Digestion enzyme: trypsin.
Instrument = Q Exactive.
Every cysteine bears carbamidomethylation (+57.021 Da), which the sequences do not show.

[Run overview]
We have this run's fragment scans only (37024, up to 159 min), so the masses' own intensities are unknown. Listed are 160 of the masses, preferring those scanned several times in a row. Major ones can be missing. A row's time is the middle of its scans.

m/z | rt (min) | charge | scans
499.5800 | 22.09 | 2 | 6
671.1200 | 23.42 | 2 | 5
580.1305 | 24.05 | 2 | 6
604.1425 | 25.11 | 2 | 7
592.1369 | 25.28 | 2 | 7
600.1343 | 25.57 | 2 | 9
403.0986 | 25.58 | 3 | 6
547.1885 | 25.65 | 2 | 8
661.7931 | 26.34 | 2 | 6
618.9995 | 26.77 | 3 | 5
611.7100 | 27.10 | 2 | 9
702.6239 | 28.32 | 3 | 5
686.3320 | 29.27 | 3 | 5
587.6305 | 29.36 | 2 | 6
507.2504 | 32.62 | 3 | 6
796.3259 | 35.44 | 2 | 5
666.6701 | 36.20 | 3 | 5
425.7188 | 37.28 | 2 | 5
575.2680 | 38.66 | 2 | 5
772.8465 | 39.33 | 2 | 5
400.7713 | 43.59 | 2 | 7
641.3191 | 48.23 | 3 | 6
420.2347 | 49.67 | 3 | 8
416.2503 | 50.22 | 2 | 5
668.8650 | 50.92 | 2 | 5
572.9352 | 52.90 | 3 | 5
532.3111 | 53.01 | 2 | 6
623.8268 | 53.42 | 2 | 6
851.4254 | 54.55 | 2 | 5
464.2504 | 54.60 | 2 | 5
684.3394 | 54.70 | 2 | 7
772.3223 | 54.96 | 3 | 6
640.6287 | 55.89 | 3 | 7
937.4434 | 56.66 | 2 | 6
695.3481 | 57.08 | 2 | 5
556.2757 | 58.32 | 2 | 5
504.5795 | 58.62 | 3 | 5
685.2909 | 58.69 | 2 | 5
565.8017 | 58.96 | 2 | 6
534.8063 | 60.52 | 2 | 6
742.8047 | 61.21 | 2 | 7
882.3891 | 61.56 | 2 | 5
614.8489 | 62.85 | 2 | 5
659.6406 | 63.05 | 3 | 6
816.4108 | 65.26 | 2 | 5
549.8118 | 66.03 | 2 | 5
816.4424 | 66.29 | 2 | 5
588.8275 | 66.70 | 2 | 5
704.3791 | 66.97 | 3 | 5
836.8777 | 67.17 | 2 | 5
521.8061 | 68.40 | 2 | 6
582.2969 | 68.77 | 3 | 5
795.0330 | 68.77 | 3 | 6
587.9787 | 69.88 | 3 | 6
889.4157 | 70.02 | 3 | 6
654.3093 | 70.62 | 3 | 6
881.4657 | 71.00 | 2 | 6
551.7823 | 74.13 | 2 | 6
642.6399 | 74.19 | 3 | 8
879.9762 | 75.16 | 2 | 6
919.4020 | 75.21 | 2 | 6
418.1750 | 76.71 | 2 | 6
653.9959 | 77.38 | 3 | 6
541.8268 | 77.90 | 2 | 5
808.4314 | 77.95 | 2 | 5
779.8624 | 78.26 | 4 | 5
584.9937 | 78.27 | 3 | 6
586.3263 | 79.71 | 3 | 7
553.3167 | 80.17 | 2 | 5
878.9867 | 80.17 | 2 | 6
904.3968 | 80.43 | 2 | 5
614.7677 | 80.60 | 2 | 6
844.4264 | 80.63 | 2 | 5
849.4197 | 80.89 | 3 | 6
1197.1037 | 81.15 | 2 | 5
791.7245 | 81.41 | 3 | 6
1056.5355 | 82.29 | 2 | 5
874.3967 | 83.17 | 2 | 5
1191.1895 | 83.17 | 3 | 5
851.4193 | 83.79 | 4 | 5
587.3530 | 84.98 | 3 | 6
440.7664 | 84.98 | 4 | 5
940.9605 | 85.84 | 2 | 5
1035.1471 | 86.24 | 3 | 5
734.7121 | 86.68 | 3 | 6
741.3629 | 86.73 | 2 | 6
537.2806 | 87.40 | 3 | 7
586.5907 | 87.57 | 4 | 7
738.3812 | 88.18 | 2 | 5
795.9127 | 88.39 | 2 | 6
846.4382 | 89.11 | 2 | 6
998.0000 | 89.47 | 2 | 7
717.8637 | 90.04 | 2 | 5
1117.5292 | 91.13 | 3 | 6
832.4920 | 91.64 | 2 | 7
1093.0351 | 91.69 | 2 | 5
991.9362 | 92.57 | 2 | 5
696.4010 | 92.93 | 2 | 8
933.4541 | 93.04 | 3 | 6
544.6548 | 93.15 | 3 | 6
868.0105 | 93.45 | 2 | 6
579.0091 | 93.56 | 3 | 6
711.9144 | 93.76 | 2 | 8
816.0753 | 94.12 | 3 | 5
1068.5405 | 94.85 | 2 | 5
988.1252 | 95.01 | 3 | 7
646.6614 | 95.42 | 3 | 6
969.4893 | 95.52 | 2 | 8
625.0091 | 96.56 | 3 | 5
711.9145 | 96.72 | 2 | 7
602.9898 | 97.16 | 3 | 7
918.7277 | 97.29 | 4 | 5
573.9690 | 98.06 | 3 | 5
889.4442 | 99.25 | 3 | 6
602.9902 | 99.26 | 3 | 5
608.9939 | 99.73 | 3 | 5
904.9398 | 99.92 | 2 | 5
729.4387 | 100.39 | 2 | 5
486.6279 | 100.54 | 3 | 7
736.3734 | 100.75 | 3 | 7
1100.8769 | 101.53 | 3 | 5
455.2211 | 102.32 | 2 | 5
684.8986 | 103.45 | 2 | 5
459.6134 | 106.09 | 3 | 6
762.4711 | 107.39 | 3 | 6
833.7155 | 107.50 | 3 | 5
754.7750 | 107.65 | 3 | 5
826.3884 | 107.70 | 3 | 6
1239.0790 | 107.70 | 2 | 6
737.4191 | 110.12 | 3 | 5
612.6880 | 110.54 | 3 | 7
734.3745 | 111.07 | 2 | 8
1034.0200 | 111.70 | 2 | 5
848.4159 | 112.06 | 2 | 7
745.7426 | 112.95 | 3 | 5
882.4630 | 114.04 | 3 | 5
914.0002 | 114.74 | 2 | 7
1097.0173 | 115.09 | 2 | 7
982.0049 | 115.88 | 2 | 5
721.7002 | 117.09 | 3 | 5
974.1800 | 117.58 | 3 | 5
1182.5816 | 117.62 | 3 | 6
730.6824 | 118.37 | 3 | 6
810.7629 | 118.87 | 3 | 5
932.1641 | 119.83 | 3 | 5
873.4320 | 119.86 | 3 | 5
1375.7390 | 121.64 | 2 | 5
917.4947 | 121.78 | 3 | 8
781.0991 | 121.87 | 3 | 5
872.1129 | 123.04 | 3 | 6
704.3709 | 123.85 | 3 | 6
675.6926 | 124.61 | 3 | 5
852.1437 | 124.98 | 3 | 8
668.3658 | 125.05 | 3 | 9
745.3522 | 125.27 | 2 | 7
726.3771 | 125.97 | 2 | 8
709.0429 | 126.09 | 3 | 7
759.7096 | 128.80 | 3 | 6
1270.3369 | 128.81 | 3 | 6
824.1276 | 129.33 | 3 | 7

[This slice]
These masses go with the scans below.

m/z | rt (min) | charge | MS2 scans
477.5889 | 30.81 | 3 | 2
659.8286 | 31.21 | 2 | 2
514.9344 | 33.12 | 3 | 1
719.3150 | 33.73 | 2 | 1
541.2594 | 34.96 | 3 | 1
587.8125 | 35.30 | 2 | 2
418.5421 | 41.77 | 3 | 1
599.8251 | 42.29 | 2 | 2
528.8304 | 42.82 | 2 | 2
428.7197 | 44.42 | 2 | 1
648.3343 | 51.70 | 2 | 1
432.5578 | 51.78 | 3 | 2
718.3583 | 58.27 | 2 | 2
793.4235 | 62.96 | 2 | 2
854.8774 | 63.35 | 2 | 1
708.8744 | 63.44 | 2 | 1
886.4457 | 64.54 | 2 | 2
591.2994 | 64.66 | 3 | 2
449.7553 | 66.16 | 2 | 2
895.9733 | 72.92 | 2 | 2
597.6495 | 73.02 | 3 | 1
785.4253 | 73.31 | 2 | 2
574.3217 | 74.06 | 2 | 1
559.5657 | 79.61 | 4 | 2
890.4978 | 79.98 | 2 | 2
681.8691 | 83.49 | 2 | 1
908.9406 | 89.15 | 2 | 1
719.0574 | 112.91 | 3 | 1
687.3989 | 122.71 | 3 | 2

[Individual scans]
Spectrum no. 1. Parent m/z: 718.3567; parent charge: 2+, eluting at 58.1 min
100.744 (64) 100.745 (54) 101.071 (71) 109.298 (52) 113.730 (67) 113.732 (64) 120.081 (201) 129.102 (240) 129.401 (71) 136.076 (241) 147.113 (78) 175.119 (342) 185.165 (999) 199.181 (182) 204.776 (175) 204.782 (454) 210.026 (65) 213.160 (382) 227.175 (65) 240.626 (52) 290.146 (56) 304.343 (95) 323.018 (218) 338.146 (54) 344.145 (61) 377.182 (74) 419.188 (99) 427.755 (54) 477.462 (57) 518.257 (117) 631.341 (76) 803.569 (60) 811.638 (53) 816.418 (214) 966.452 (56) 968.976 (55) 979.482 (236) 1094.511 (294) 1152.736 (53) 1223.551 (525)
Peak labels: 175.119 [y1 +R]; 290.146 [y2 +D]; 419.188 [y3 +E]; 518.257 [y4 +V]; 631.341 [y5 +I]; 816.418 [y7 +GQ]; 979.482 [y8 +Y]; 1094.511 [y9 +D]; 1223.551 [y10 +E]; 213.160 [b2 +IV]; 185.165 [a2]; 344.145 [internal-VED]; 101.071 [imm Q]; 136.076 [imm Y]
Top candidate: IVEDYGQIVEDR [firm]

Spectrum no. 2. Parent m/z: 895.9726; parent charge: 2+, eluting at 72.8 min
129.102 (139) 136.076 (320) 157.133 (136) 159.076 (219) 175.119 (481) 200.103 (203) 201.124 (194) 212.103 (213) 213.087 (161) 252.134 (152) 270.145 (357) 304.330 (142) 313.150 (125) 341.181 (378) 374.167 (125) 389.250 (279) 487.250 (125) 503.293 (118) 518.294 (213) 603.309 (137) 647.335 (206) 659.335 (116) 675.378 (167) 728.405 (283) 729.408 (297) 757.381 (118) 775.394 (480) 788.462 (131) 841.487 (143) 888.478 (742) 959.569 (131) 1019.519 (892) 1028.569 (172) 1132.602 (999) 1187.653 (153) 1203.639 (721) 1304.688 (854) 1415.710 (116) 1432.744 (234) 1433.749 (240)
Peak labels: 175.119 [y1 +R]; 389.250 [y3 +TI]; 518.294 [y4 +E]; 647.335 [y5 +E]; 775.394 [y6 +Q]; 888.478 [y7 +L]; 1019.519 [y8 +M]; 1132.602 [y9 +L]; 1203.639 [y10 +A]; 1304.688 [y11 +T]; 1432.744 [y12 +Q]; 201.124 [b2 +LS]; 487.250 [b5 +SAQ]; 659.335 [b7 +TA]; 757.381 [y6-H2O]; 1415.710 [y12-NH3]; 270.145 [b3-H2O]; 341.181 [b4-H2O]; 159.076 [internal-SA]; 200.103 [internal-AQ]; 374.167 [internal-SSAQ]; 1433.749 [y12 isotope]
Top candidate: LSSAQTALMLQEETIR [firm]

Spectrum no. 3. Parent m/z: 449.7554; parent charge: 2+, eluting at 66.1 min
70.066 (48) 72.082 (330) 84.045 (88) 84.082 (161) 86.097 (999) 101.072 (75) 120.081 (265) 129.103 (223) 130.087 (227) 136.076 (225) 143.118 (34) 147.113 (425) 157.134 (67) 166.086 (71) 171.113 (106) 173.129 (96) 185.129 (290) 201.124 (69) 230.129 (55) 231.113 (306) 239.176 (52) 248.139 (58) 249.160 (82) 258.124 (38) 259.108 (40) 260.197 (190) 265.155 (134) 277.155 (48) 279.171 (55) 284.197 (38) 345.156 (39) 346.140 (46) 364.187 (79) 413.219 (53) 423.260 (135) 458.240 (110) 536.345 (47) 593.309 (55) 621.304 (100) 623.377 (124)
Peak labels: 147.113 [y1 +K]; 260.197 [y2 +I]; 423.260 [y3 +Y]; 536.345 [y4 +L]; 623.377 [y5 +S]; 129.103 [y1-H2O]; 130.087 [y1-NH3]; 258.124 [b2-H2O]; 259.108 [b2-NH3]; 345.156 [b3-H2O]; 346.140 [b3-NH3]; 458.240 [b4-H2O]; 621.304 [b5-H2O]; 101.072 [a1]; 248.139 [a2]; 173.129 [internal-SL-CO]; 201.124 [internal-SL]; 249.160 [internal-LY-CO]; 277.155 [internal-LY]; 364.187 [internal-SLY]; 84.045 [imm Q-NH3]; 84.082 [imm K-NH3]; 86.097 [imm L/I]; 120.081 [imm F]; 136.076 [imm Y]
Top candidate: QFSLYIK [firm]

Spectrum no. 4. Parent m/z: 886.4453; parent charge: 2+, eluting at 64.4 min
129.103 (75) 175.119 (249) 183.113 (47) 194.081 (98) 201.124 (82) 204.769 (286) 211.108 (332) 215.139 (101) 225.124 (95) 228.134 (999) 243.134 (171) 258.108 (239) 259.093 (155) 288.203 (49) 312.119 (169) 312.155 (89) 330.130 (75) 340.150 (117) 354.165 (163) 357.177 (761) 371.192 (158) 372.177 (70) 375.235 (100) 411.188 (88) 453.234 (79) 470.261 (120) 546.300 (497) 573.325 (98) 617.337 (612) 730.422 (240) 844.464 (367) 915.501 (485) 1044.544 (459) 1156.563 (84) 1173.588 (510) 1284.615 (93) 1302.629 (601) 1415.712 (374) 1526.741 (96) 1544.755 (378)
Peak labels: 175.119 [y1 +R]; 288.203 [y2 +L]; 375.235 [y3 +S]; 546.300 [y5 +GN]; 617.337 [y6 +A]; 730.422 [y7 +L]; 844.464 [y8 +N]; 915.501 [y9 +A]; 1044.544 [y10 +E]; 1173.588 [y11 +E]; 1302.629 [y12 +E]; 1415.712 [y13 +L]; 1544.755 [y14 +E]; 228.134 [b2 +VQ]; 357.177 [b3 +E]; 470.261 [b4 +L]; 1156.563 [y11-NH3]; 1284.615 [y12-H2O]; 1526.741 [y14-H2O]; 211.108 [b2-NH3]; 340.150 [b3-NH3]; 453.234 [b4-NH3]; 183.113 [internal-SL-H2O]; 201.124 [internal-SL]; 215.139 [internal-EL-CO]; 225.124 [internal-EL-H2O]; 243.134 [internal-EL]; 258.108 [internal-QE]; 259.093 [internal-EE]; 312.119 [internal-EEA-H2O]; 330.130 [internal-EEA]; 354.165 [internal-ELE-H2O]; 371.192 [internal-QEL]; 372.177 [internal-ELE]
Top candidate: VQELEEEANLAGNSLR [firm]

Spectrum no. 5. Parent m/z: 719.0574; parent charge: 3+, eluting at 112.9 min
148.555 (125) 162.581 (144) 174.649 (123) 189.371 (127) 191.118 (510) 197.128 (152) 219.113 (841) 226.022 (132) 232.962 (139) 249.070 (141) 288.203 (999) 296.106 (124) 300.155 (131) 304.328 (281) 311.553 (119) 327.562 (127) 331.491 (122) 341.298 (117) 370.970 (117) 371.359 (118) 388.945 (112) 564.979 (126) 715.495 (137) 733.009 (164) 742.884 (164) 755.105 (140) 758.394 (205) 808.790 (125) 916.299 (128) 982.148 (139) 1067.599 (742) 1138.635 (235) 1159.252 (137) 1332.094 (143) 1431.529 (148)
Peak labels: 288.203 [y2 +IR]; 758.394 [y6]; 1067.599 [y9 +PVL]; 1138.635 [y10 +A]; 219.113 [b2 +FA]; 191.118 [a2]; 197.128 [internal-PV]; 300.155 [internal-LEG]
Top candidate: FALEGLSEGLAPVLAHFN[Deamidated]IR [good]

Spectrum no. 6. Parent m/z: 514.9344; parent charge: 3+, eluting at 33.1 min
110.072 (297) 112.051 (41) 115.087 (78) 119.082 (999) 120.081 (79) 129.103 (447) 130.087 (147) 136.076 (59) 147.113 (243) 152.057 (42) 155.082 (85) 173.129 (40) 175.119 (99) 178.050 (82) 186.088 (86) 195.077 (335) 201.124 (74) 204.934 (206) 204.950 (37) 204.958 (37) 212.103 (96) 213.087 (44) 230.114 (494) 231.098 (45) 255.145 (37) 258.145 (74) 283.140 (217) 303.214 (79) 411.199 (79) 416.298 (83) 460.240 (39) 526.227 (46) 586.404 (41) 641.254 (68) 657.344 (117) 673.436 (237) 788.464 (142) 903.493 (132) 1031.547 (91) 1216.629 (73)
Peak labels: 147.113 [y1 +K]; 303.214 [y2 +R]; 416.298 [y3 +I]; 586.404 [y5 +GL]; 673.436 [y6 +S]; 788.464 [y7 +D]; 903.493 [y8 +D]; 1031.547 [y9 +Q]; 1216.629 [y11 +GQ]; 657.344 [y12(2+) +P]; 230.114 [b2 +TQ]; 129.103 [y1-H2O]; 130.087 [y1-NH3]; 212.103 [b2-H2O]; 213.087 [b2-NH3]; 258.145 [internal-SGL]; 283.140 [internal-QPG]; 411.199 [internal-QPGQ]; 526.227 [internal-PGQQD]; 641.254 [internal-PGQQDD]
Top candidate: TQPGQQDDSGLIRK [firm]

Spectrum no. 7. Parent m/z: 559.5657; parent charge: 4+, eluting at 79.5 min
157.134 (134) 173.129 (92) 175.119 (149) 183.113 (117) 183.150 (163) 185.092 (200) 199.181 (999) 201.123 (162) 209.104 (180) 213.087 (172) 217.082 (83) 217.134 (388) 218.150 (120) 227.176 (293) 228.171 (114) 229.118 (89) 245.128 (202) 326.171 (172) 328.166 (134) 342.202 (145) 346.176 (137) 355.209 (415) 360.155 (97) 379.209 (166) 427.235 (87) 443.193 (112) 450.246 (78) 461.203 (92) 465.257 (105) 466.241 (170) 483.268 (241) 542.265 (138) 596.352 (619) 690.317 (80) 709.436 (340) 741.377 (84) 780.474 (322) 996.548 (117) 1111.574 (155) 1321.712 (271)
Peak labels: 218.150 [y2 +AK]; 355.209 [y3 +H]; 483.268 [y4 +Q]; 596.352 [y5 +I]; 709.436 [y6 +I]; 780.474 [y7 +A]; 996.548 [y9 +SE]; 1111.574 [y10 +D]; 1321.712 [y12 +PI]; 227.176 [b2 +IL]; 342.202 [b3 +D]; 201.123 [y2-NH3]; 465.257 [y4-H2O]; 466.241 [y4-NH3]; 199.181 [a2]; 185.092 [internal-DP-CO]; 209.104 [internal-HA]; 213.087 [internal-DP]; 217.082 [internal-SE]; 217.134 [internal-PF-CO]; 228.171 [internal-VK]; 229.118 [internal-LD]; 245.128 [internal-PF]; 326.171 [internal-LDP]; 328.166 [internal-PFT-H2O]; 346.176 [internal-PFT]; 360.155 [internal-DPF]; 379.209 [internal-IQH]; 450.246 [internal-IQHA]; 461.203 [internal-DPFT]
Top candidate: ILDPFTVKPIDSEAIIQHAK [firm]

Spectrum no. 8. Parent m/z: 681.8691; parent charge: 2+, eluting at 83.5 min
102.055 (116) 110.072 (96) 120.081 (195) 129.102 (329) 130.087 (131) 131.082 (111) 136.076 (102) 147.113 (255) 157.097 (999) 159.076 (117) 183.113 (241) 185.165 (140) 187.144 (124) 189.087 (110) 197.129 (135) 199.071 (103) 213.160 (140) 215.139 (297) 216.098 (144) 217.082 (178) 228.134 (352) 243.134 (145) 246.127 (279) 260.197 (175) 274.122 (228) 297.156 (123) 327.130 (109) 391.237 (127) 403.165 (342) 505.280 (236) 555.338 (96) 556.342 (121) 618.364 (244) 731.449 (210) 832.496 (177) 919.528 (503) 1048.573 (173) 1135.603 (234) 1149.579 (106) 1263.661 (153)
Peak labels: 147.113 [y1 +K]; 260.197 [y2 +L]; 391.237 [y3 +M]; 505.280 [y4 +N]; 618.364 [y5 +L]; 731.449 [y6 +L]; 832.496 [y7 +T]; 919.528 [y8 +S]; 1048.573 [y9 +E]; 1135.603 [y10 +S]; 1263.661 [y12 +GA]; 157.097 [b2 +VG]; 228.134 [b3 +A]; 130.087 [y1-NH3]; 297.156 [b4-H2O]; 129.102 [a2]; 131.082 [internal-AS-CO]; 159.076 [internal-AS]; 187.144 [internal-TL-CO]; 189.087 [internal-ST]; 197.129 [internal-TL-H2O]; 199.071 [internal-SE-H2O]; 215.139 [internal-TL]; 216.098 [internal-GAS]; 217.082 [internal-SE]; 102.055 [imm E]
Top candidate: VGASESTLLNMLK [firm]

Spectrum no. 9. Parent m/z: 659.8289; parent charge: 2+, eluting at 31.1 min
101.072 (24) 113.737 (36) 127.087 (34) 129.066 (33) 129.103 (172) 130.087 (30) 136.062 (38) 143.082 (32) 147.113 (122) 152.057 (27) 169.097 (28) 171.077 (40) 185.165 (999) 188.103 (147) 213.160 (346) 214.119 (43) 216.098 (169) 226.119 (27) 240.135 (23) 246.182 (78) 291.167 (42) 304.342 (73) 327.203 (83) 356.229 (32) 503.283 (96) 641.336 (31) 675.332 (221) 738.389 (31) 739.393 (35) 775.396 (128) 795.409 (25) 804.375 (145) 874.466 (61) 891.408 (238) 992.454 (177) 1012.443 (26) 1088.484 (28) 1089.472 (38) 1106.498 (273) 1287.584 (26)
Peak labels: 147.113 [y1 +K]; 246.182 [y2 +V]; 503.283 [y4 +EQ]; 675.332 [y6 +GD]; 804.375 [y7 +E]; 891.408 [y8 +S]; 992.454 [y9 +T]; 1106.498 [y10 +N]; 213.160 [b2 +LV]; 327.203 [b3 +N]; 129.103 [y1-H2O]; 130.087 [y1-NH3]; 356.229 [y3-H2O]; 1088.484 [y10-H2O]; 1089.472 [y10-NH3]; 185.165 [a2]; 188.103 [internal-NT-CO]; 214.119 [internal-VN]; 216.098 [internal-NT]; 101.072 [imm Q]
Top candidate: LVNTSEGDEQVK [firm]

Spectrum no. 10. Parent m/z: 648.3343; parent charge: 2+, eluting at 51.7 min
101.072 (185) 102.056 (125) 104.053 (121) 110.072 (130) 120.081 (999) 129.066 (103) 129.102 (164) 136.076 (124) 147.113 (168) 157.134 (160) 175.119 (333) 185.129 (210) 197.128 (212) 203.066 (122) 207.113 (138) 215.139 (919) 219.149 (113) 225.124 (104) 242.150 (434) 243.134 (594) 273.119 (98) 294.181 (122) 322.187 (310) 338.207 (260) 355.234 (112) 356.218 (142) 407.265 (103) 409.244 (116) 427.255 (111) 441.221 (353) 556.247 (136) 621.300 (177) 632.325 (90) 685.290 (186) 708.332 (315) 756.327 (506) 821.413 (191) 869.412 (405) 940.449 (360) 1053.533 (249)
Peak labels: 175.119 [y1 +R]; 441.221 [y3 +HE]; 556.247 [y4 +D]; 685.290 [y5 +E]; 756.327 [y6 +A]; 869.412 [y7 +L]; 940.449 [y8 +A]; 1053.533 [y9 +L]; 243.134 [b2 +EI]; 356.218 [b3 +L]; 427.255 [b4 +A]; 225.124 [b2-H2O]; 338.207 [b3-H2O]; 409.244 [b4-H2O]; 102.056 [a1]; 215.139 [a2]; 157.134 [internal-LA-CO]; 185.129 [internal-LA]; 110.072 [imm H]
Top candidate: EILALAEDHER [firm]

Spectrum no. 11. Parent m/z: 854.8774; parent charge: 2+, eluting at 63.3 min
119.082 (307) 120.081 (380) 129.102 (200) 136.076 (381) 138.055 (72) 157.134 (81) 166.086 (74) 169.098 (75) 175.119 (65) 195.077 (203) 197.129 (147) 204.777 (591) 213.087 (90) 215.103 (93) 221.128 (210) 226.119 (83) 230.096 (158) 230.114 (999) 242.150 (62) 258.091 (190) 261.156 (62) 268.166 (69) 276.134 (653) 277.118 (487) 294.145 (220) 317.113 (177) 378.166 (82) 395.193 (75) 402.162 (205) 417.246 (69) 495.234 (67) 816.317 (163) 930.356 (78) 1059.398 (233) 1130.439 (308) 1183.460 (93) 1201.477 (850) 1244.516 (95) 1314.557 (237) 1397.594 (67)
Peak labels: 166.086 [y1 +F]; 294.145 [y2 +Q]; 395.193 [y3 +T]; 215.103 [b2 +VD]; 378.166 [b3 +Y]; 816.317 [b7]; 930.356 [b8 +N]; 1059.398 [b9 +E]; 1130.439 [b10 +A]; 1201.477 [b11 +A]; 1314.557 [b12 +I]; 276.134 [y2-H2O]; 277.118 [y2-NH3]; 1183.460 [b11-H2O]; 1397.594 [b13-H2O]; 230.114 [internal-TQ]; 120.081 [imm F]; 136.076 [imm Y]
Top candidate: VDYDGEHNEAAITQF [firm]

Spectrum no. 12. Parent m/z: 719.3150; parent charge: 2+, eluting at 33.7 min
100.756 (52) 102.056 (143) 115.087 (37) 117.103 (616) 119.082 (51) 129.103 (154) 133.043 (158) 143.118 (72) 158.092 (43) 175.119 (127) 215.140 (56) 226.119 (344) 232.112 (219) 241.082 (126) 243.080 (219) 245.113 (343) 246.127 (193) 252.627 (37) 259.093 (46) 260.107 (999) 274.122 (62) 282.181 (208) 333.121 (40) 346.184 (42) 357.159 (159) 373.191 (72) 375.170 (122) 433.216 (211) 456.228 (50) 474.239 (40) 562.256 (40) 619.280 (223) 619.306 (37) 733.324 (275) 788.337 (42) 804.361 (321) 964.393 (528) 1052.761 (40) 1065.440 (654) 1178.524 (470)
Peak labels: 175.119 [y1 +R]; 346.184 [y3 +GN]; 433.216 [y4 +S]; 562.256 [y5 +E]; 619.280 [y6 +G]; 733.324 [y7 +N]; 804.361 [y8 +A]; 964.393 [y9 +C]; 1065.440 [y10 +T]; 1178.524 [y11 +L]; 260.107 [b2 +VC]; 373.191 [b3 +L]; 474.239 [b4 +T]; 158.092 [y1-NH3]; 456.228 [b4-H2O]; 232.112 [a2]; 215.140 [internal-LT]; 246.127 [internal-CL-CO]; 274.122 [internal-CL]; 333.121 [internal-TCA]; 357.159 [internal-CLT-H2O]; 375.170 [internal-CLT]; 102.056 [imm E]; 133.043 [imm C(cam)]
Top candidate: VCLTCANGESGNR [firm]

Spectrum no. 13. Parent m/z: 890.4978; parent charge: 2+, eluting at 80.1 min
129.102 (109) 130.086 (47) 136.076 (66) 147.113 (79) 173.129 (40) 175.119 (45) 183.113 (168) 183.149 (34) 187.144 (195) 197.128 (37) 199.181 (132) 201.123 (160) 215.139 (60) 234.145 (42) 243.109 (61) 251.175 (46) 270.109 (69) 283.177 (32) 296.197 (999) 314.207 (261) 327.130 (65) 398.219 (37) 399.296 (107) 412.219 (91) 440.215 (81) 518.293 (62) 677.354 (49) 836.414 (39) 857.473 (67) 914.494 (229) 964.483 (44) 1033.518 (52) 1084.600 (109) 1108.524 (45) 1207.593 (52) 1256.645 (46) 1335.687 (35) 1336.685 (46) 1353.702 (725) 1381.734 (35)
Peak labels: 147.113 [y1 +K]; 518.293 [y5]; 857.473 [y8 +PEI]; 914.494 [y9 +G]; 1084.600 [y11 +GI]; 1256.645 [y13 +GD]; 1353.702 [y14 +P]; 677.354 [y14(2+)]; 201.123 [b2 +VT]; 314.207 [b3 +L]; 129.102 [y1-H2O]; 130.086 [y1-NH3]; 1335.687 [y14-H2O]; 1336.685 [y14-NH3]; 183.113 [b2-H2O]; 296.197 [b3-H2O]; 173.129 [a2]; 187.144 [internal-TL-CO]; 197.128 [internal-TL-H2O]; 215.139 [internal-TL]; 270.109 [internal-PGD]; 327.130 [internal-PGDG]; 440.215 [internal-PGDGI]
Top candidate: VTLIPGDGIGPEISNAVK [firm]

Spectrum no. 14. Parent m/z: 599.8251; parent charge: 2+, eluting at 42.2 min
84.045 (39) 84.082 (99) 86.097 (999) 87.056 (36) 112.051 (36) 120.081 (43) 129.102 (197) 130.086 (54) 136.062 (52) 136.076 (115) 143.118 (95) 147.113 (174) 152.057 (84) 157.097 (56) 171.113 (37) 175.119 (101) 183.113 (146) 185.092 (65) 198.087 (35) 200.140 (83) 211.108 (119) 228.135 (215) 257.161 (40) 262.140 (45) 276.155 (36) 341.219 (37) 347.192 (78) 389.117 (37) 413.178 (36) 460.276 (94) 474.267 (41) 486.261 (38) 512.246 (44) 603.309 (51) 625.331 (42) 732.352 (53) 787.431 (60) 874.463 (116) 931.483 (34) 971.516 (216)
Peak labels: 147.113 [y1 +K]; 276.155 [y2 +E]; 347.192 [y3 +A]; 460.276 [y4 +L]; 787.431 [y7 +NNV]; 874.463 [y8 +S]; 971.516 [y9 +P]; 486.261 [y9(2+)]; 228.135 [b2 +IN]; 129.102 [y1-H2O]; 130.086 [y1-NH3]; 211.108 [b2-NH3]; 200.140 [a2]; 157.097 [internal-PS-CO]; 185.092 [internal-PS]; 413.178 [internal-NPSN]; 512.246 [internal-PSNNV]; 625.331 [internal-PSNNVL]; 84.045 [imm E-H2O]; 84.082 [imm K-NH3]; 86.097 [imm L/I]; 87.056 [imm N]
Top candidate: INPSNNVLAEK [firm]

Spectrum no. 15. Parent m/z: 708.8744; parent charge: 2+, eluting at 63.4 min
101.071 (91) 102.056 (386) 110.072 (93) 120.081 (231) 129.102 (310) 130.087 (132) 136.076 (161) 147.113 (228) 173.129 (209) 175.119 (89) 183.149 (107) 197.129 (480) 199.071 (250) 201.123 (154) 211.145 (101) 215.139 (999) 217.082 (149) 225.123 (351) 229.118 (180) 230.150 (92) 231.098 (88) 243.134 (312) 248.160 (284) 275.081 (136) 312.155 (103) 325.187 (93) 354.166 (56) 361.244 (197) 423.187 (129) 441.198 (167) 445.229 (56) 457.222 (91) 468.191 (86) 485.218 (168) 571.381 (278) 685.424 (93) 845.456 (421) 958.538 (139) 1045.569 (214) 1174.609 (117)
Peak labels: 147.113 [y1 +K]; 248.160 [y2 +T]; 361.244 [y3 +I]; 571.381 [y5 +PI]; 685.424 [y6 +N]; 845.456 [y7 +C]; 958.538 [y8 +I]; 1045.569 [y9 +S]; 1174.609 [y10 +E]; 243.134 [b2 +EL]; 129.102 [y1-H2O]; 130.087 [y1-NH3]; 230.150 [y2-H2O]; 225.123 [b2-H2O]; 354.166 [b3-H2O]; 441.198 [b4-H2O]; 102.056 [a1]; 215.139 [a2]; 173.129 [internal-SI-CO]; 183.149 [internal-PI-CO]; 199.071 [internal-ES-H2O]; 201.123 [internal-SI]; 211.145 [internal-PI]; 217.082 [internal-ES]; 275.081 [internal-CN]; 325.187 [internal-NPI]; 485.218 [internal-ICNP]
Top candidate: ELESICNPIITK [firm]

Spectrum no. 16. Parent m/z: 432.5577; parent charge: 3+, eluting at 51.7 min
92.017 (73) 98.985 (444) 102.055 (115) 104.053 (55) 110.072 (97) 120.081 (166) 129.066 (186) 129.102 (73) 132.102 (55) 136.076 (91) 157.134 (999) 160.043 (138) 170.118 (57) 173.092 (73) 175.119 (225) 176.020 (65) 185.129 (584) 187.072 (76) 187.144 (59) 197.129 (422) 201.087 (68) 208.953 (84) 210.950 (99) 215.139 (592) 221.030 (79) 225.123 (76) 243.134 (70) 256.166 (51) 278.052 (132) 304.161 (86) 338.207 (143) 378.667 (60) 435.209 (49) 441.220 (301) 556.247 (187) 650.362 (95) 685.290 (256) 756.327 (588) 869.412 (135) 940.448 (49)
The same neutral mass as scan 10, in a different charge state and at about the same time. Shared peaks include that scan's b2, y1, y3, y4, y5, y6, y7 and y8.
Peak labels: 175.119 [y1 +R]; 304.161 [y2 +E]; 441.220 [y3 +H]; 556.247 [y4 +D]; 685.290 [y5 +E]; 756.327 [y6 +A]; 378.667 [y6(2+)]; 869.412 [y7 +L]; 435.209 [y7(2+)]; 940.448 [y8 +A]; 243.134 [b2 +EI]; 225.123 [b2-H2O]; 338.207 [b3-H2O]; 102.055 [a1]; 215.139 [a2]; 157.134 [internal-LA-CO]; 173.092 [internal-AE-CO]; 185.129 [internal-LA]; 201.087 [internal-AE]; 256.166 [internal-ALA]; 110.072 [imm H]
Top candidate: EILALAEDHER [firm]

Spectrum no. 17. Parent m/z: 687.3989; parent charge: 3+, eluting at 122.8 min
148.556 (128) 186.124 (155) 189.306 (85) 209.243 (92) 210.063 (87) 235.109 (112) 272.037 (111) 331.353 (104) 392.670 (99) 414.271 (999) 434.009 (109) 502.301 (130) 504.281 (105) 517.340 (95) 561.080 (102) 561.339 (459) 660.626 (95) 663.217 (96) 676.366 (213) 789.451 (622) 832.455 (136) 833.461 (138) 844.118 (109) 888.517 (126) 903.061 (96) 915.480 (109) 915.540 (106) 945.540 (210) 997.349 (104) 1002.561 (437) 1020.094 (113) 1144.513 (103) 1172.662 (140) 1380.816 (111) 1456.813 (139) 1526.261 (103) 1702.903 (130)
Peak labels: 414.271 [y4]; 561.339 [y5 +F]; 676.366 [y6 +D]; 789.451 [y7 +L]; 888.517 [y8 +V]; 1002.561 [y9 +N]; 504.281 [b4]; 832.455 [b7 +LTN]; 945.540 [b8 +L]; 1172.662 [b10 +LN]; 186.124 [b3-H2O(2+)]; 833.461 [b7 isotope]
Top candidate: LKFDLTNLLNVLDFPGLK [firm]

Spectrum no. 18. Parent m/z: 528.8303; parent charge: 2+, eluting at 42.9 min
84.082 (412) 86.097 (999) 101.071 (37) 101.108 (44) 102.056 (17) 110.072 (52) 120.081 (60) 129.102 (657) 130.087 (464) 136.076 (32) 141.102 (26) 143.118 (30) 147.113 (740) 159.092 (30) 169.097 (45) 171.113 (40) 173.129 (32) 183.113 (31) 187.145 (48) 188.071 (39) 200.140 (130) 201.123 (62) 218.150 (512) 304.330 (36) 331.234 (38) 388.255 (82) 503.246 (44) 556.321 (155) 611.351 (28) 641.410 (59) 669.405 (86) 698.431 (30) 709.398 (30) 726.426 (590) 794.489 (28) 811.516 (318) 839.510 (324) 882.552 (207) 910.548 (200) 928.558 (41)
Peak labels: 147.113 [y1 +K]; 218.150 [y2 +A]; 331.234 [y3 +L]; 388.255 [y4 +G]; 556.321 [b5]; 669.405 [b6 +L]; 726.426 [b7 +G]; 839.510 [b8 +L]; 910.548 [b9 +A]; 129.102 [y1-H2O]; 130.087 [y1-NH3]; 200.140 [y2-H2O]; 201.123 [y2-NH3]; 709.398 [b7-NH3]; 641.410 [a6]; 698.431 [a7]; 811.516 [a8]; 882.552 [a9]; 143.118 [internal-LG-CO]; 171.113 [internal-LG]; 84.082 [imm K-NH3]; 86.097 [imm L/I]; 101.108 [imm K]
Top candidate: RLNTALGLAK [firm]

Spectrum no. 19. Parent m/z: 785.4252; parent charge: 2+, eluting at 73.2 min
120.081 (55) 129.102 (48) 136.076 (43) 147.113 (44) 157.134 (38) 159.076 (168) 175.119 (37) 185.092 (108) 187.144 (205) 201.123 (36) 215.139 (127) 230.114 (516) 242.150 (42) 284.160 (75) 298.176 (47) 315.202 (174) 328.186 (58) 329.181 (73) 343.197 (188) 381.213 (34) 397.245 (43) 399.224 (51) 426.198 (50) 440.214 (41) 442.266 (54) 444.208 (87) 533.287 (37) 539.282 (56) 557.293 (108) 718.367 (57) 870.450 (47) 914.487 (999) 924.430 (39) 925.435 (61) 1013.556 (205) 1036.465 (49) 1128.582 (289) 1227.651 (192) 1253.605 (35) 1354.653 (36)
Peak labels: 175.119 [y1 +R]; 533.287 [y5]; 718.367 [y7 +GQ]; 914.487 [y9 +PV]; 1013.556 [y10 +V]; 1128.582 [y11 +D]; 1227.651 [y12 +V]; 159.076 [b2 +TG]; 230.114 [b3 +A]; 343.197 [b4 +I]; 442.266 [b5 +V]; 557.293 [b6 +D]; 539.282 [b6-H2O]; 315.202 [a4]; 242.150 [internal-GAI]; 328.186 [internal-IVD]; 399.224 [internal-AIVD]
Top candidate: TGAIVDVPVGQGMLGR [firm]

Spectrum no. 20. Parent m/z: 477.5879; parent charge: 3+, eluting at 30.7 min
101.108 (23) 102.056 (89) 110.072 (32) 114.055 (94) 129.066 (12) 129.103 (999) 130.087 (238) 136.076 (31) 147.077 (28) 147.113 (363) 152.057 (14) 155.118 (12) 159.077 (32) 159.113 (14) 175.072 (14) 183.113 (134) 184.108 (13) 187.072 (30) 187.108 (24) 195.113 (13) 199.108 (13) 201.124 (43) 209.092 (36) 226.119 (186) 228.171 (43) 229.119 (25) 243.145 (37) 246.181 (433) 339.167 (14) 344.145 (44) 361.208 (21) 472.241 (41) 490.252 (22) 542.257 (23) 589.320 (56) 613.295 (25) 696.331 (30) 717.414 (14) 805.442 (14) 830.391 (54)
Peak labels: 147.113 [y1 +K]; 246.181 [y2 +V]; 361.208 [y3 +D]; 490.252 [y4 +E]; 589.320 [y5 +V]; 717.414 [y6 +K]; 114.055 [b1 +[Acetyl]-A]; 542.257 [b5]; 613.295 [b6 +A]; 129.103 [y1-H2O]; 130.087 [y1-NH3]; 228.171 [y2-H2O]; 472.241 [y4-H2O]; 339.167 [b3-NH3]; 696.331 [b7-H2O]; 159.077 [internal-GE-CO]; 187.072 [internal-GE]; 201.124 [internal-VE-CO]; 229.119 [internal-VE]; 243.145 [internal-NK]; 344.145 [internal-VED]; 101.108 [imm K]; 102.056 [imm E]
Top candidate: [Acetyl]-ANKGEATKVEDVK [firm]

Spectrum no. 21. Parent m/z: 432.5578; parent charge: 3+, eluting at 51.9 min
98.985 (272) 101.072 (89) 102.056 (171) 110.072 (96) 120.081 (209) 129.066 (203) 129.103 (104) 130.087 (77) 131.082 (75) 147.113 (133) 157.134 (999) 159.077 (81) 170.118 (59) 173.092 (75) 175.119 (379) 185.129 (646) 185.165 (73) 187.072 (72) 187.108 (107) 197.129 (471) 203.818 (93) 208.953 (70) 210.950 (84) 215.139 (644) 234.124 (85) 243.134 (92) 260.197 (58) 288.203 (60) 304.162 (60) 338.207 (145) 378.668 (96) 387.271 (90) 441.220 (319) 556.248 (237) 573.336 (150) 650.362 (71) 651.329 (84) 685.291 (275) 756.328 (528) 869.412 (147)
The same precursor as scan 16 and at about the same time. Recurring here: that scan's y1, y2, y3, y4, y5, y6, y6(2+) and y7.
Peak labels: 175.119 [y1 +R]; 304.162 [y2 +E]; 441.220 [y3 +H]; 556.248 [y4 +D]; 685.291 [y5 +E]; 756.328 [y6 +A]; 378.668 [y6(2+)]; 869.412 [y7 +L]; 243.134 [b2 +EI]; 338.207 [b3-H2O]; 102.056 [a1]; 215.139 [a2]; 157.134 [internal-LA-CO]; 185.129 [internal-LA]; 110.072 [imm H]
Top candidate: EILALAEDHER [firm]

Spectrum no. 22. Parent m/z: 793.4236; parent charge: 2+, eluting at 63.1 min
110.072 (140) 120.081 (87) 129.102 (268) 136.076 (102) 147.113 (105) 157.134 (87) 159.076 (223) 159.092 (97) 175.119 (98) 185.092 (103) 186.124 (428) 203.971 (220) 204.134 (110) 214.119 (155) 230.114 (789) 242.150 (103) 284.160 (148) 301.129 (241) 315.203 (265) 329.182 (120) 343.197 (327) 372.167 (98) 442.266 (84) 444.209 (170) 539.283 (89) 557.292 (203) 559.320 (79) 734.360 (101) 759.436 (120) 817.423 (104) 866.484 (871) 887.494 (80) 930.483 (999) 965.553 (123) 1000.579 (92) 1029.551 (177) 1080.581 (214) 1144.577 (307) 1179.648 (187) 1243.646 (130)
Against scan 19, this peptide measures about 16.00 Da heavier. Recurring here: scan 19's b2, b3, b4, b5, b6 and y1. Shifted by that mass: that scan's y7 to 734.360, y9 to 930.483, y10 to 1029.551, y11 to 1144.577, y12 to 1243.646.
Peak labels: 175.119 [y1 +R]; 734.360 [y7]; 930.483 [y9 +PV]; 1029.551 [y10 +V]; 1144.577 [y11 +D]; 1243.646 [y12 +V]; 159.076 [b2 +TG]; 230.114 [b3 +A]; 343.197 [b4 +I]; 442.266 [b5 +V]; 557.292 [b6 +D]; 866.484 [y9-CH4SO]; 965.553 [y10-CH4SO]; 1080.581 [y11-CH4SO]; 1179.648 [y12-CH4SO]; 539.283 [b6-H2O]; 315.203 [a4]; 242.150 [internal-GAI]
Top candidate: TGAIVDVPVGQGM[Oxidation]LGR [firm]

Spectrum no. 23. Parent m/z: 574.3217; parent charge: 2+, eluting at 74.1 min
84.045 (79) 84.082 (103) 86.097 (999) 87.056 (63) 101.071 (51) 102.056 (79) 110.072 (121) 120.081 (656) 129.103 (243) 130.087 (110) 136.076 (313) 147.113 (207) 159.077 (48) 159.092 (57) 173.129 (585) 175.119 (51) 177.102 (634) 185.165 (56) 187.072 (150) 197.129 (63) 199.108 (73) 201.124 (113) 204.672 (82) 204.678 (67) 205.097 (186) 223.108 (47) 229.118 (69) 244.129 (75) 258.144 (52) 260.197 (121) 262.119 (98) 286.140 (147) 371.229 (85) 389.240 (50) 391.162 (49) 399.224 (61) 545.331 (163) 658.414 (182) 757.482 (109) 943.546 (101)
Peak labels: 147.113 [y1 +K]; 260.197 [y2 +I]; 389.240 [y3 +E]; 545.331 [y5 +GV]; 658.414 [y6 +I]; 757.482 [y7 +V]; 943.546 [y9 +GE]; 205.097 [b2 +GF]; 262.119 [b3 +G]; 391.162 [b4 +E]; 129.103 [y1-H2O]; 130.087 [y1-NH3]; 371.229 [y3-H2O]; 177.102 [a2]; 159.077 [internal-GE-CO]; 187.072 [internal-GE]; 201.124 [internal-EV-CO]; 229.118 [internal-EV]; 286.140 [internal-GEV]; 399.224 [internal-GEVI]; 84.045 [imm E-H2O]; 84.082 [imm K-NH3]; 86.097 [imm L/I]; 102.056 [imm E]; 120.081 [imm F]
Top candidate: GFGEVIGVEIK [firm]

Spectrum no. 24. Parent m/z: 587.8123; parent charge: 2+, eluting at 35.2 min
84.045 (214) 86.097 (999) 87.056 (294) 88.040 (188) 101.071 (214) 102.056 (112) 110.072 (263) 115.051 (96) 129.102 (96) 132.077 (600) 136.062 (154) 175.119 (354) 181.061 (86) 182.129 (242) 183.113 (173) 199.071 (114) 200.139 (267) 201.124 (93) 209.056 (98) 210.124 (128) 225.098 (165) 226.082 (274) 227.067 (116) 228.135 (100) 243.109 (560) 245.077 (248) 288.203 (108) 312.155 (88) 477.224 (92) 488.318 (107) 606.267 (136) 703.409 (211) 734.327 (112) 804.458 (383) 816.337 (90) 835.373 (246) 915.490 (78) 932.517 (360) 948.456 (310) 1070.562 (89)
Peak labels: 175.119 [y1 +R]; 288.203 [y2 +I]; 488.318 [y4 +SL]; 703.409 [y6 +NT]; 804.458 [y7 +T]; 932.517 [y8 +Q]; 243.109 [b2 +NQ]; 915.490 [y8-NH3]; 225.098 [b2-H2O]; 226.082 [b2-NH3]; 87.056 [a1]; 183.113 [internal-SL-H2O]; 201.124 [internal-SL]; 84.045 [imm Q-NH3]; 86.097 [imm L/I]; 101.071 [imm Q]
Top candidate: NQQTNTSLIR [firm]
Likely also present: QVLTQENGMR (2+, m/z 588.30): 228.135 [b2]; 477.224 [y4]; 606.267 [y5]; 734.327 [y6]; 835.373 [y7]; 948.456 [y8]

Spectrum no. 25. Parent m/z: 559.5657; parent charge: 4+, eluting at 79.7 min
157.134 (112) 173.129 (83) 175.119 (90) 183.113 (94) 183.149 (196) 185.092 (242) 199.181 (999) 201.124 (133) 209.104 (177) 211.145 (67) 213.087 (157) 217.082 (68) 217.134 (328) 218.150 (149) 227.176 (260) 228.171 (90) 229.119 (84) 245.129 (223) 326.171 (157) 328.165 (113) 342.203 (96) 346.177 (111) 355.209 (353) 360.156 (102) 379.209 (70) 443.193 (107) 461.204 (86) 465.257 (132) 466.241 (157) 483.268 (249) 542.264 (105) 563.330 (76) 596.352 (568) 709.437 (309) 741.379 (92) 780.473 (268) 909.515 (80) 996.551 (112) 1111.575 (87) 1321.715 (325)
The same precursor as scan 7 and at about the same time. The peaks in common include that scan's y3, y4, y5, y6, y7, y9, y10 and y12.
Peak labels: 218.150 [y2 +AK]; 355.209 [y3 +H]; 483.268 [y4 +Q]; 596.352 [y5 +I]; 709.437 [y6 +I]; 780.473 [y7 +A]; 909.515 [y8 +E]; 996.551 [y9 +S]; 1111.575 [y10 +D]; 1321.715 [y12 +PI]; 227.176 [b2 +IL]; 342.203 [b3 +D]; 201.124 [y2-NH3]; 465.257 [y4-H2O]; 466.241 [y4-NH3]; 199.181 [a2]; 183.149 [internal-PI-CO]; 185.092 [internal-DP-CO]; 209.104 [internal-HA]; 211.145 [internal-PI]; 213.087 [internal-DP]; 217.082 [internal-SE]; 217.134 [internal-PF-CO]; 228.171 [internal-VK]; 229.119 [internal-LD]; 245.129 [internal-PF]; 326.171 [internal-LDP]; 328.165 [internal-PFT-H2O]; 346.177 [internal-PFT]; 360.156 [internal-DPF]; 379.209 [internal-IQH]; 461.204 [internal-DPFT]
Top candidate: ILDPFTVKPIDSEAIIQHAK [firm]

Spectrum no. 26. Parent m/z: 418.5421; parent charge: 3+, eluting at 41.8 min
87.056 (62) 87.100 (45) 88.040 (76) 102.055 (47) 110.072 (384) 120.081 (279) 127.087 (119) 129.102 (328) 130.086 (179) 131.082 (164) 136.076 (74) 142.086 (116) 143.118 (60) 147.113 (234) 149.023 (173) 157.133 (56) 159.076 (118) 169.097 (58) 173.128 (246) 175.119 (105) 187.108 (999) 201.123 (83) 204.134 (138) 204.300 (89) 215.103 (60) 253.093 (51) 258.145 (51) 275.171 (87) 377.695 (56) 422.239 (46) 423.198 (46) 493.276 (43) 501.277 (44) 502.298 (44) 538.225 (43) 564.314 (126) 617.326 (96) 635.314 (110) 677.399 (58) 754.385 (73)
Peak labels: 147.113 [y1 +K]; 204.134 [y2 +G]; 275.171 [y3 +A]; 502.298 [y5 +IN]; 617.326 [y6 +D]; 754.385 [y7 +H]; 377.695 [y7(2+)]; 215.103 [b2 +DV]; 129.102 [y1-H2O]; 130.086 [y1-NH3]; 258.145 [y3-NH3]; 88.040 [a1]; 187.108 [a2]; 253.093 [internal-HD]; 423.198 [internal-DGLH]; 87.056 [imm N]; 110.072 [imm H]
Top candidate: DVDGLHDINAGK [firm]

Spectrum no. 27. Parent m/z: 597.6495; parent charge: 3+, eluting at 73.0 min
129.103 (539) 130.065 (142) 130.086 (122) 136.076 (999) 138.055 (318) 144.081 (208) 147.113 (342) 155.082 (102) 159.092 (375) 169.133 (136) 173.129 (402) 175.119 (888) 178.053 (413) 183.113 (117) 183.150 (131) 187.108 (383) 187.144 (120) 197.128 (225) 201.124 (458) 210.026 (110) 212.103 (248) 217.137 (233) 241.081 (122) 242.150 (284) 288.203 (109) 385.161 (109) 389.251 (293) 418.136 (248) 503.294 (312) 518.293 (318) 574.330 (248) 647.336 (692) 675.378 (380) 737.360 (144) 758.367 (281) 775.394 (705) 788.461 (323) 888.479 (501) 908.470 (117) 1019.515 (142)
Same neutral mass as scan 2, at another charge and at about the same time. Recurring here: scan 2's b2, y1, y3, y4, y5, y6, y7 and y8.
Peak labels: 175.119 [y1 +R]; 288.203 [y2 +I]; 389.251 [y3 +T]; 518.293 [y4 +E]; 647.336 [y5 +E]; 775.394 [y6 +Q]; 888.479 [y7 +L]; 1019.515 [y8 +M]; 201.124 [b2 +LS]; 758.367 [y6-NH3]; 183.113 [b2-H2O]; 173.129 [a2]
Top candidate: LSSAQTALMLQEETIR [firm]

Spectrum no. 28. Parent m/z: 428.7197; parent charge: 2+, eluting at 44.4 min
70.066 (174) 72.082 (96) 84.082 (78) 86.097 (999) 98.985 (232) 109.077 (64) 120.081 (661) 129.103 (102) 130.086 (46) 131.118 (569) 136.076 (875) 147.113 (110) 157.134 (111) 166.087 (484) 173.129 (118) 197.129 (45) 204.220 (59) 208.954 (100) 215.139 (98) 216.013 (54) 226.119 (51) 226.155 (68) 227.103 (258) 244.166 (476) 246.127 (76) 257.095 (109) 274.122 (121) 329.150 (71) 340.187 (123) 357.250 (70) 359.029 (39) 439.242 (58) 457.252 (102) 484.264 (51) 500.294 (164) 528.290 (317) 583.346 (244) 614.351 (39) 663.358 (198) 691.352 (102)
Peak labels: 166.087 [y1 +F]; 329.150 [y2 +Y]; 457.252 [b4]; 528.290 [b5 +A]; 691.352 [b6 +Y]; 439.242 [b4-H2O]; 500.294 [a5]; 663.358 [a6]; 120.081 [imm F]; 136.076 [imm Y]
Top candidate: RAQTAYF [fair]

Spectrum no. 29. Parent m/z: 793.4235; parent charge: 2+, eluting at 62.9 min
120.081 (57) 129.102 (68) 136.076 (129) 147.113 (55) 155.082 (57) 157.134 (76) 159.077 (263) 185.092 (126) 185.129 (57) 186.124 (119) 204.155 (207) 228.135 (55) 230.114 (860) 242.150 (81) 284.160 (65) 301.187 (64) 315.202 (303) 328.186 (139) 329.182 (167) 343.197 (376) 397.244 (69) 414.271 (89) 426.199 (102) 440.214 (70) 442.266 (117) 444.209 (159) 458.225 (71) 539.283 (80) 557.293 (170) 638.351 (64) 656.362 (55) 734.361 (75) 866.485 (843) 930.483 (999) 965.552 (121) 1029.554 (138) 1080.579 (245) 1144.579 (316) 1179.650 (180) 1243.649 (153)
The same precursor as scan 22 and at about the same time. Shared peaks include scan 22's b4, b5, b6, y7, y9, y10, y11 and y12.
Peak labels: 734.361 [y7]; 930.483 [y9 +PV]; 1029.554 [y10 +V]; 1144.579 [y11 +D]; 1243.649 [y12 +V]; 159.077 [b2 +TG]; 230.114 [b3 +A]; 343.197 [b4 +I]; 442.266 [b5 +V]; 557.293 [b6 +D]; 656.362 [b7 +V]; 866.485 [y9-CH4SO]; 965.552 [y10-CH4SO]; 1080.579 [y11-CH4SO]; 1179.650 [y12-CH4SO]; 539.283 [b6-H2O]; 638.351 [b7-H2O]; 315.202 [a4]; 414.271 [a5]; 157.134 [internal-AI-CO]; 185.129 [internal-AI]; 242.150 [internal-GAI]; 328.186 [internal-IVD]
Top candidate: TGAIVDVPVGQGM[Oxidation]LGR [good]

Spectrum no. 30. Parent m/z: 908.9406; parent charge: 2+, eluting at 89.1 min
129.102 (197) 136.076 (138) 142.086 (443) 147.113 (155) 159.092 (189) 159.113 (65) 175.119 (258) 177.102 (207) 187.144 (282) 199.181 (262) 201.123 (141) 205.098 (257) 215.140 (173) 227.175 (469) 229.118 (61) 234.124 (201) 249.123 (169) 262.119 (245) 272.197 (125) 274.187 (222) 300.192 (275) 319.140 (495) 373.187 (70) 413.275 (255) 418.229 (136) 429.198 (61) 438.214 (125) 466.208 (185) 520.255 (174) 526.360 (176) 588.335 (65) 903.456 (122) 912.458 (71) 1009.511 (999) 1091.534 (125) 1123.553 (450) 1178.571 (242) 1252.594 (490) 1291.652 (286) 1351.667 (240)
Peak labels: 175.119 [y1 +R]; 274.187 [y2 +V]; 912.458 [y7]; 1009.511 [y8 +P]; 1123.553 [y9 +N]; 1252.594 [y10 +E]; 1351.667 [y11 +V]; 205.098 [b2 +GF]; 319.140 [b3 +N]; 466.208 [b4 +F]; 177.102 [a2]; 438.214 [a4]; 201.123 [internal-VE-CO]; 229.118 [internal-VE]; 234.124 [internal-FN-CO]; 262.119 [internal-FN]
Top candidate: GFNFVENPSFQFEVR [firm]

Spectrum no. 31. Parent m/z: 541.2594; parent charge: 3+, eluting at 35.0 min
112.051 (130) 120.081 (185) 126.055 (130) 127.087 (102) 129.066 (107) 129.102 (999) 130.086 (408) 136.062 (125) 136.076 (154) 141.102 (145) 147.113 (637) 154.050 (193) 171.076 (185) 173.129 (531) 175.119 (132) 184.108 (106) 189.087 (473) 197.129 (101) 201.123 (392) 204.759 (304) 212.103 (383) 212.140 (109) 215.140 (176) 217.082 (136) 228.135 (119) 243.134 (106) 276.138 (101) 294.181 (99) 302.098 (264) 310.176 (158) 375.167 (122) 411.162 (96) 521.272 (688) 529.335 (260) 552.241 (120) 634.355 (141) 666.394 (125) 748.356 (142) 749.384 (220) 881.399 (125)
Peak labels: 147.113 [y1 +K]; 310.176 [y2 +Y]; 521.272 [y4 +PN]; 634.355 [y5 +L]; 749.384 [y6 +D]; 276.138 [b2 +M[Oxidation]K]; 129.102 [y1-H2O]; 130.086 [y1-NH3]; 212.140 [b2-CH4SO]; 375.167 [internal-PNY]; 136.076 [imm Y]
Top candidate: M[Oxidation]KPNSGNGADLPNYK [good]

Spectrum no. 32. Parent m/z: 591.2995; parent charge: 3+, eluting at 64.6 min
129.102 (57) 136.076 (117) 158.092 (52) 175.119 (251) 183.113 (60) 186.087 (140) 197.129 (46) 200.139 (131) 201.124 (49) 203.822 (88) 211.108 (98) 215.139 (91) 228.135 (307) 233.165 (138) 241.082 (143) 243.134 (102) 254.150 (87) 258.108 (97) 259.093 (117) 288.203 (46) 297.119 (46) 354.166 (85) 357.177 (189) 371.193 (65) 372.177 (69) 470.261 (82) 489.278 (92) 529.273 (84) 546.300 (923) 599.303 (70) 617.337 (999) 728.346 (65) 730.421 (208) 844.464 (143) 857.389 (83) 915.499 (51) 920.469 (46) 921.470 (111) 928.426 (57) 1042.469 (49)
The same neutral mass as scan 4, at another charge and at about the same time. Recurring here: scan 4's b4, y1, y2, y5, y6, y7, y8 and y9.
Peak labels: 175.119 [y1 +R]; 288.203 [y2 +L]; 489.278 [y4 +NS]; 546.300 [y5 +G]; 617.337 [y6 +A]; 730.421 [y7 +L]; 844.464 [y8 +N]; 915.499 [y9 +A]; 228.135 [b2 +VQ]; 357.177 [b3 +E]; 470.261 [b4 +L]; 599.303 [b5 +E]; 728.346 [b6 +E]; 857.389 [b7 +E]; 928.426 [b8 +A]; 1042.469 [b9 +N]; 158.092 [y1-NH3]; 529.273 [y5-NH3]; 211.108 [b2-NH3]; 200.139 [a2]; 183.113 [internal-SL-H2O]; 186.087 [internal-AN]; 201.124 [internal-SL]; 215.139 [internal-EL-CO]; 241.082 [internal-EE-H2O]; 243.134 [internal-EL]; 258.108 [internal-QE]; 259.093 [internal-EE]; 354.166 [internal-ELE-H2O]; 371.193 [internal-QEL]; 372.177 [internal-ELE]
Top candidate: VQELEEEANLAGNSLR [firm]

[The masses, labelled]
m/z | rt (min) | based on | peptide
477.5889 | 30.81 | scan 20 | [Acetyl]-ANKGEATKVEDVK
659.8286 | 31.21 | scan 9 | LVNTSEGDEQVK
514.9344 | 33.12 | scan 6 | TQPGQQDDSGLIRK
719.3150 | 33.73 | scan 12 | VCLTCANGESGNR
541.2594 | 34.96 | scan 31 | M[Oxidation]KPNSGNGADLPNYK
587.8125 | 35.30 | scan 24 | NQQTNTSLIR
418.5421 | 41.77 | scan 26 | DVDGLHDINAGK
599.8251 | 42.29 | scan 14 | INPSNNVLAEK
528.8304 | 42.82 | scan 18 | RLNTALGLAK
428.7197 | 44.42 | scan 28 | RAQTAYF (uncertain)
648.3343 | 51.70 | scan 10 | EILALAEDHER
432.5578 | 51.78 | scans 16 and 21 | EILALAEDHER
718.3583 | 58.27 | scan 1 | IVEDYGQIVEDR
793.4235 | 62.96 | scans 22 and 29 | TGAIVDVPVGQGM[Oxidation]LGR
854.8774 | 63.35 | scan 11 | VDYDGEHNEAAITQF
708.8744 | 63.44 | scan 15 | ELESICNPIITK
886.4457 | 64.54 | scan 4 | VQELEEEANLAGNSLR
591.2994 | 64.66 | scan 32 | VQELEEEANLAGNSLR
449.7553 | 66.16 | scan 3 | QFSLYIK
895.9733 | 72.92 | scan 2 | LSSAQTALMLQEETIR
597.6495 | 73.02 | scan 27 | LSSAQTALMLQEETIR
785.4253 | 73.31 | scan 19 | TGAIVDVPVGQGMLGR
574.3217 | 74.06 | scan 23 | GFGEVIGVEIK
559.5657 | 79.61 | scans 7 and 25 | ILDPFTVKPIDSEAIIQHAK
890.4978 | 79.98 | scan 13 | VTLIPGDGIGPEISNAVK
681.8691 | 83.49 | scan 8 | VGASESTLLNMLK
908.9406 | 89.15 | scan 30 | GFNFVENPSFQFEVR
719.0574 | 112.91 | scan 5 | FALEGLSEGLAPVLAHFN[Deamidated]IR
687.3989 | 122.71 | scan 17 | LKFDLTNLLNVLDFPGLK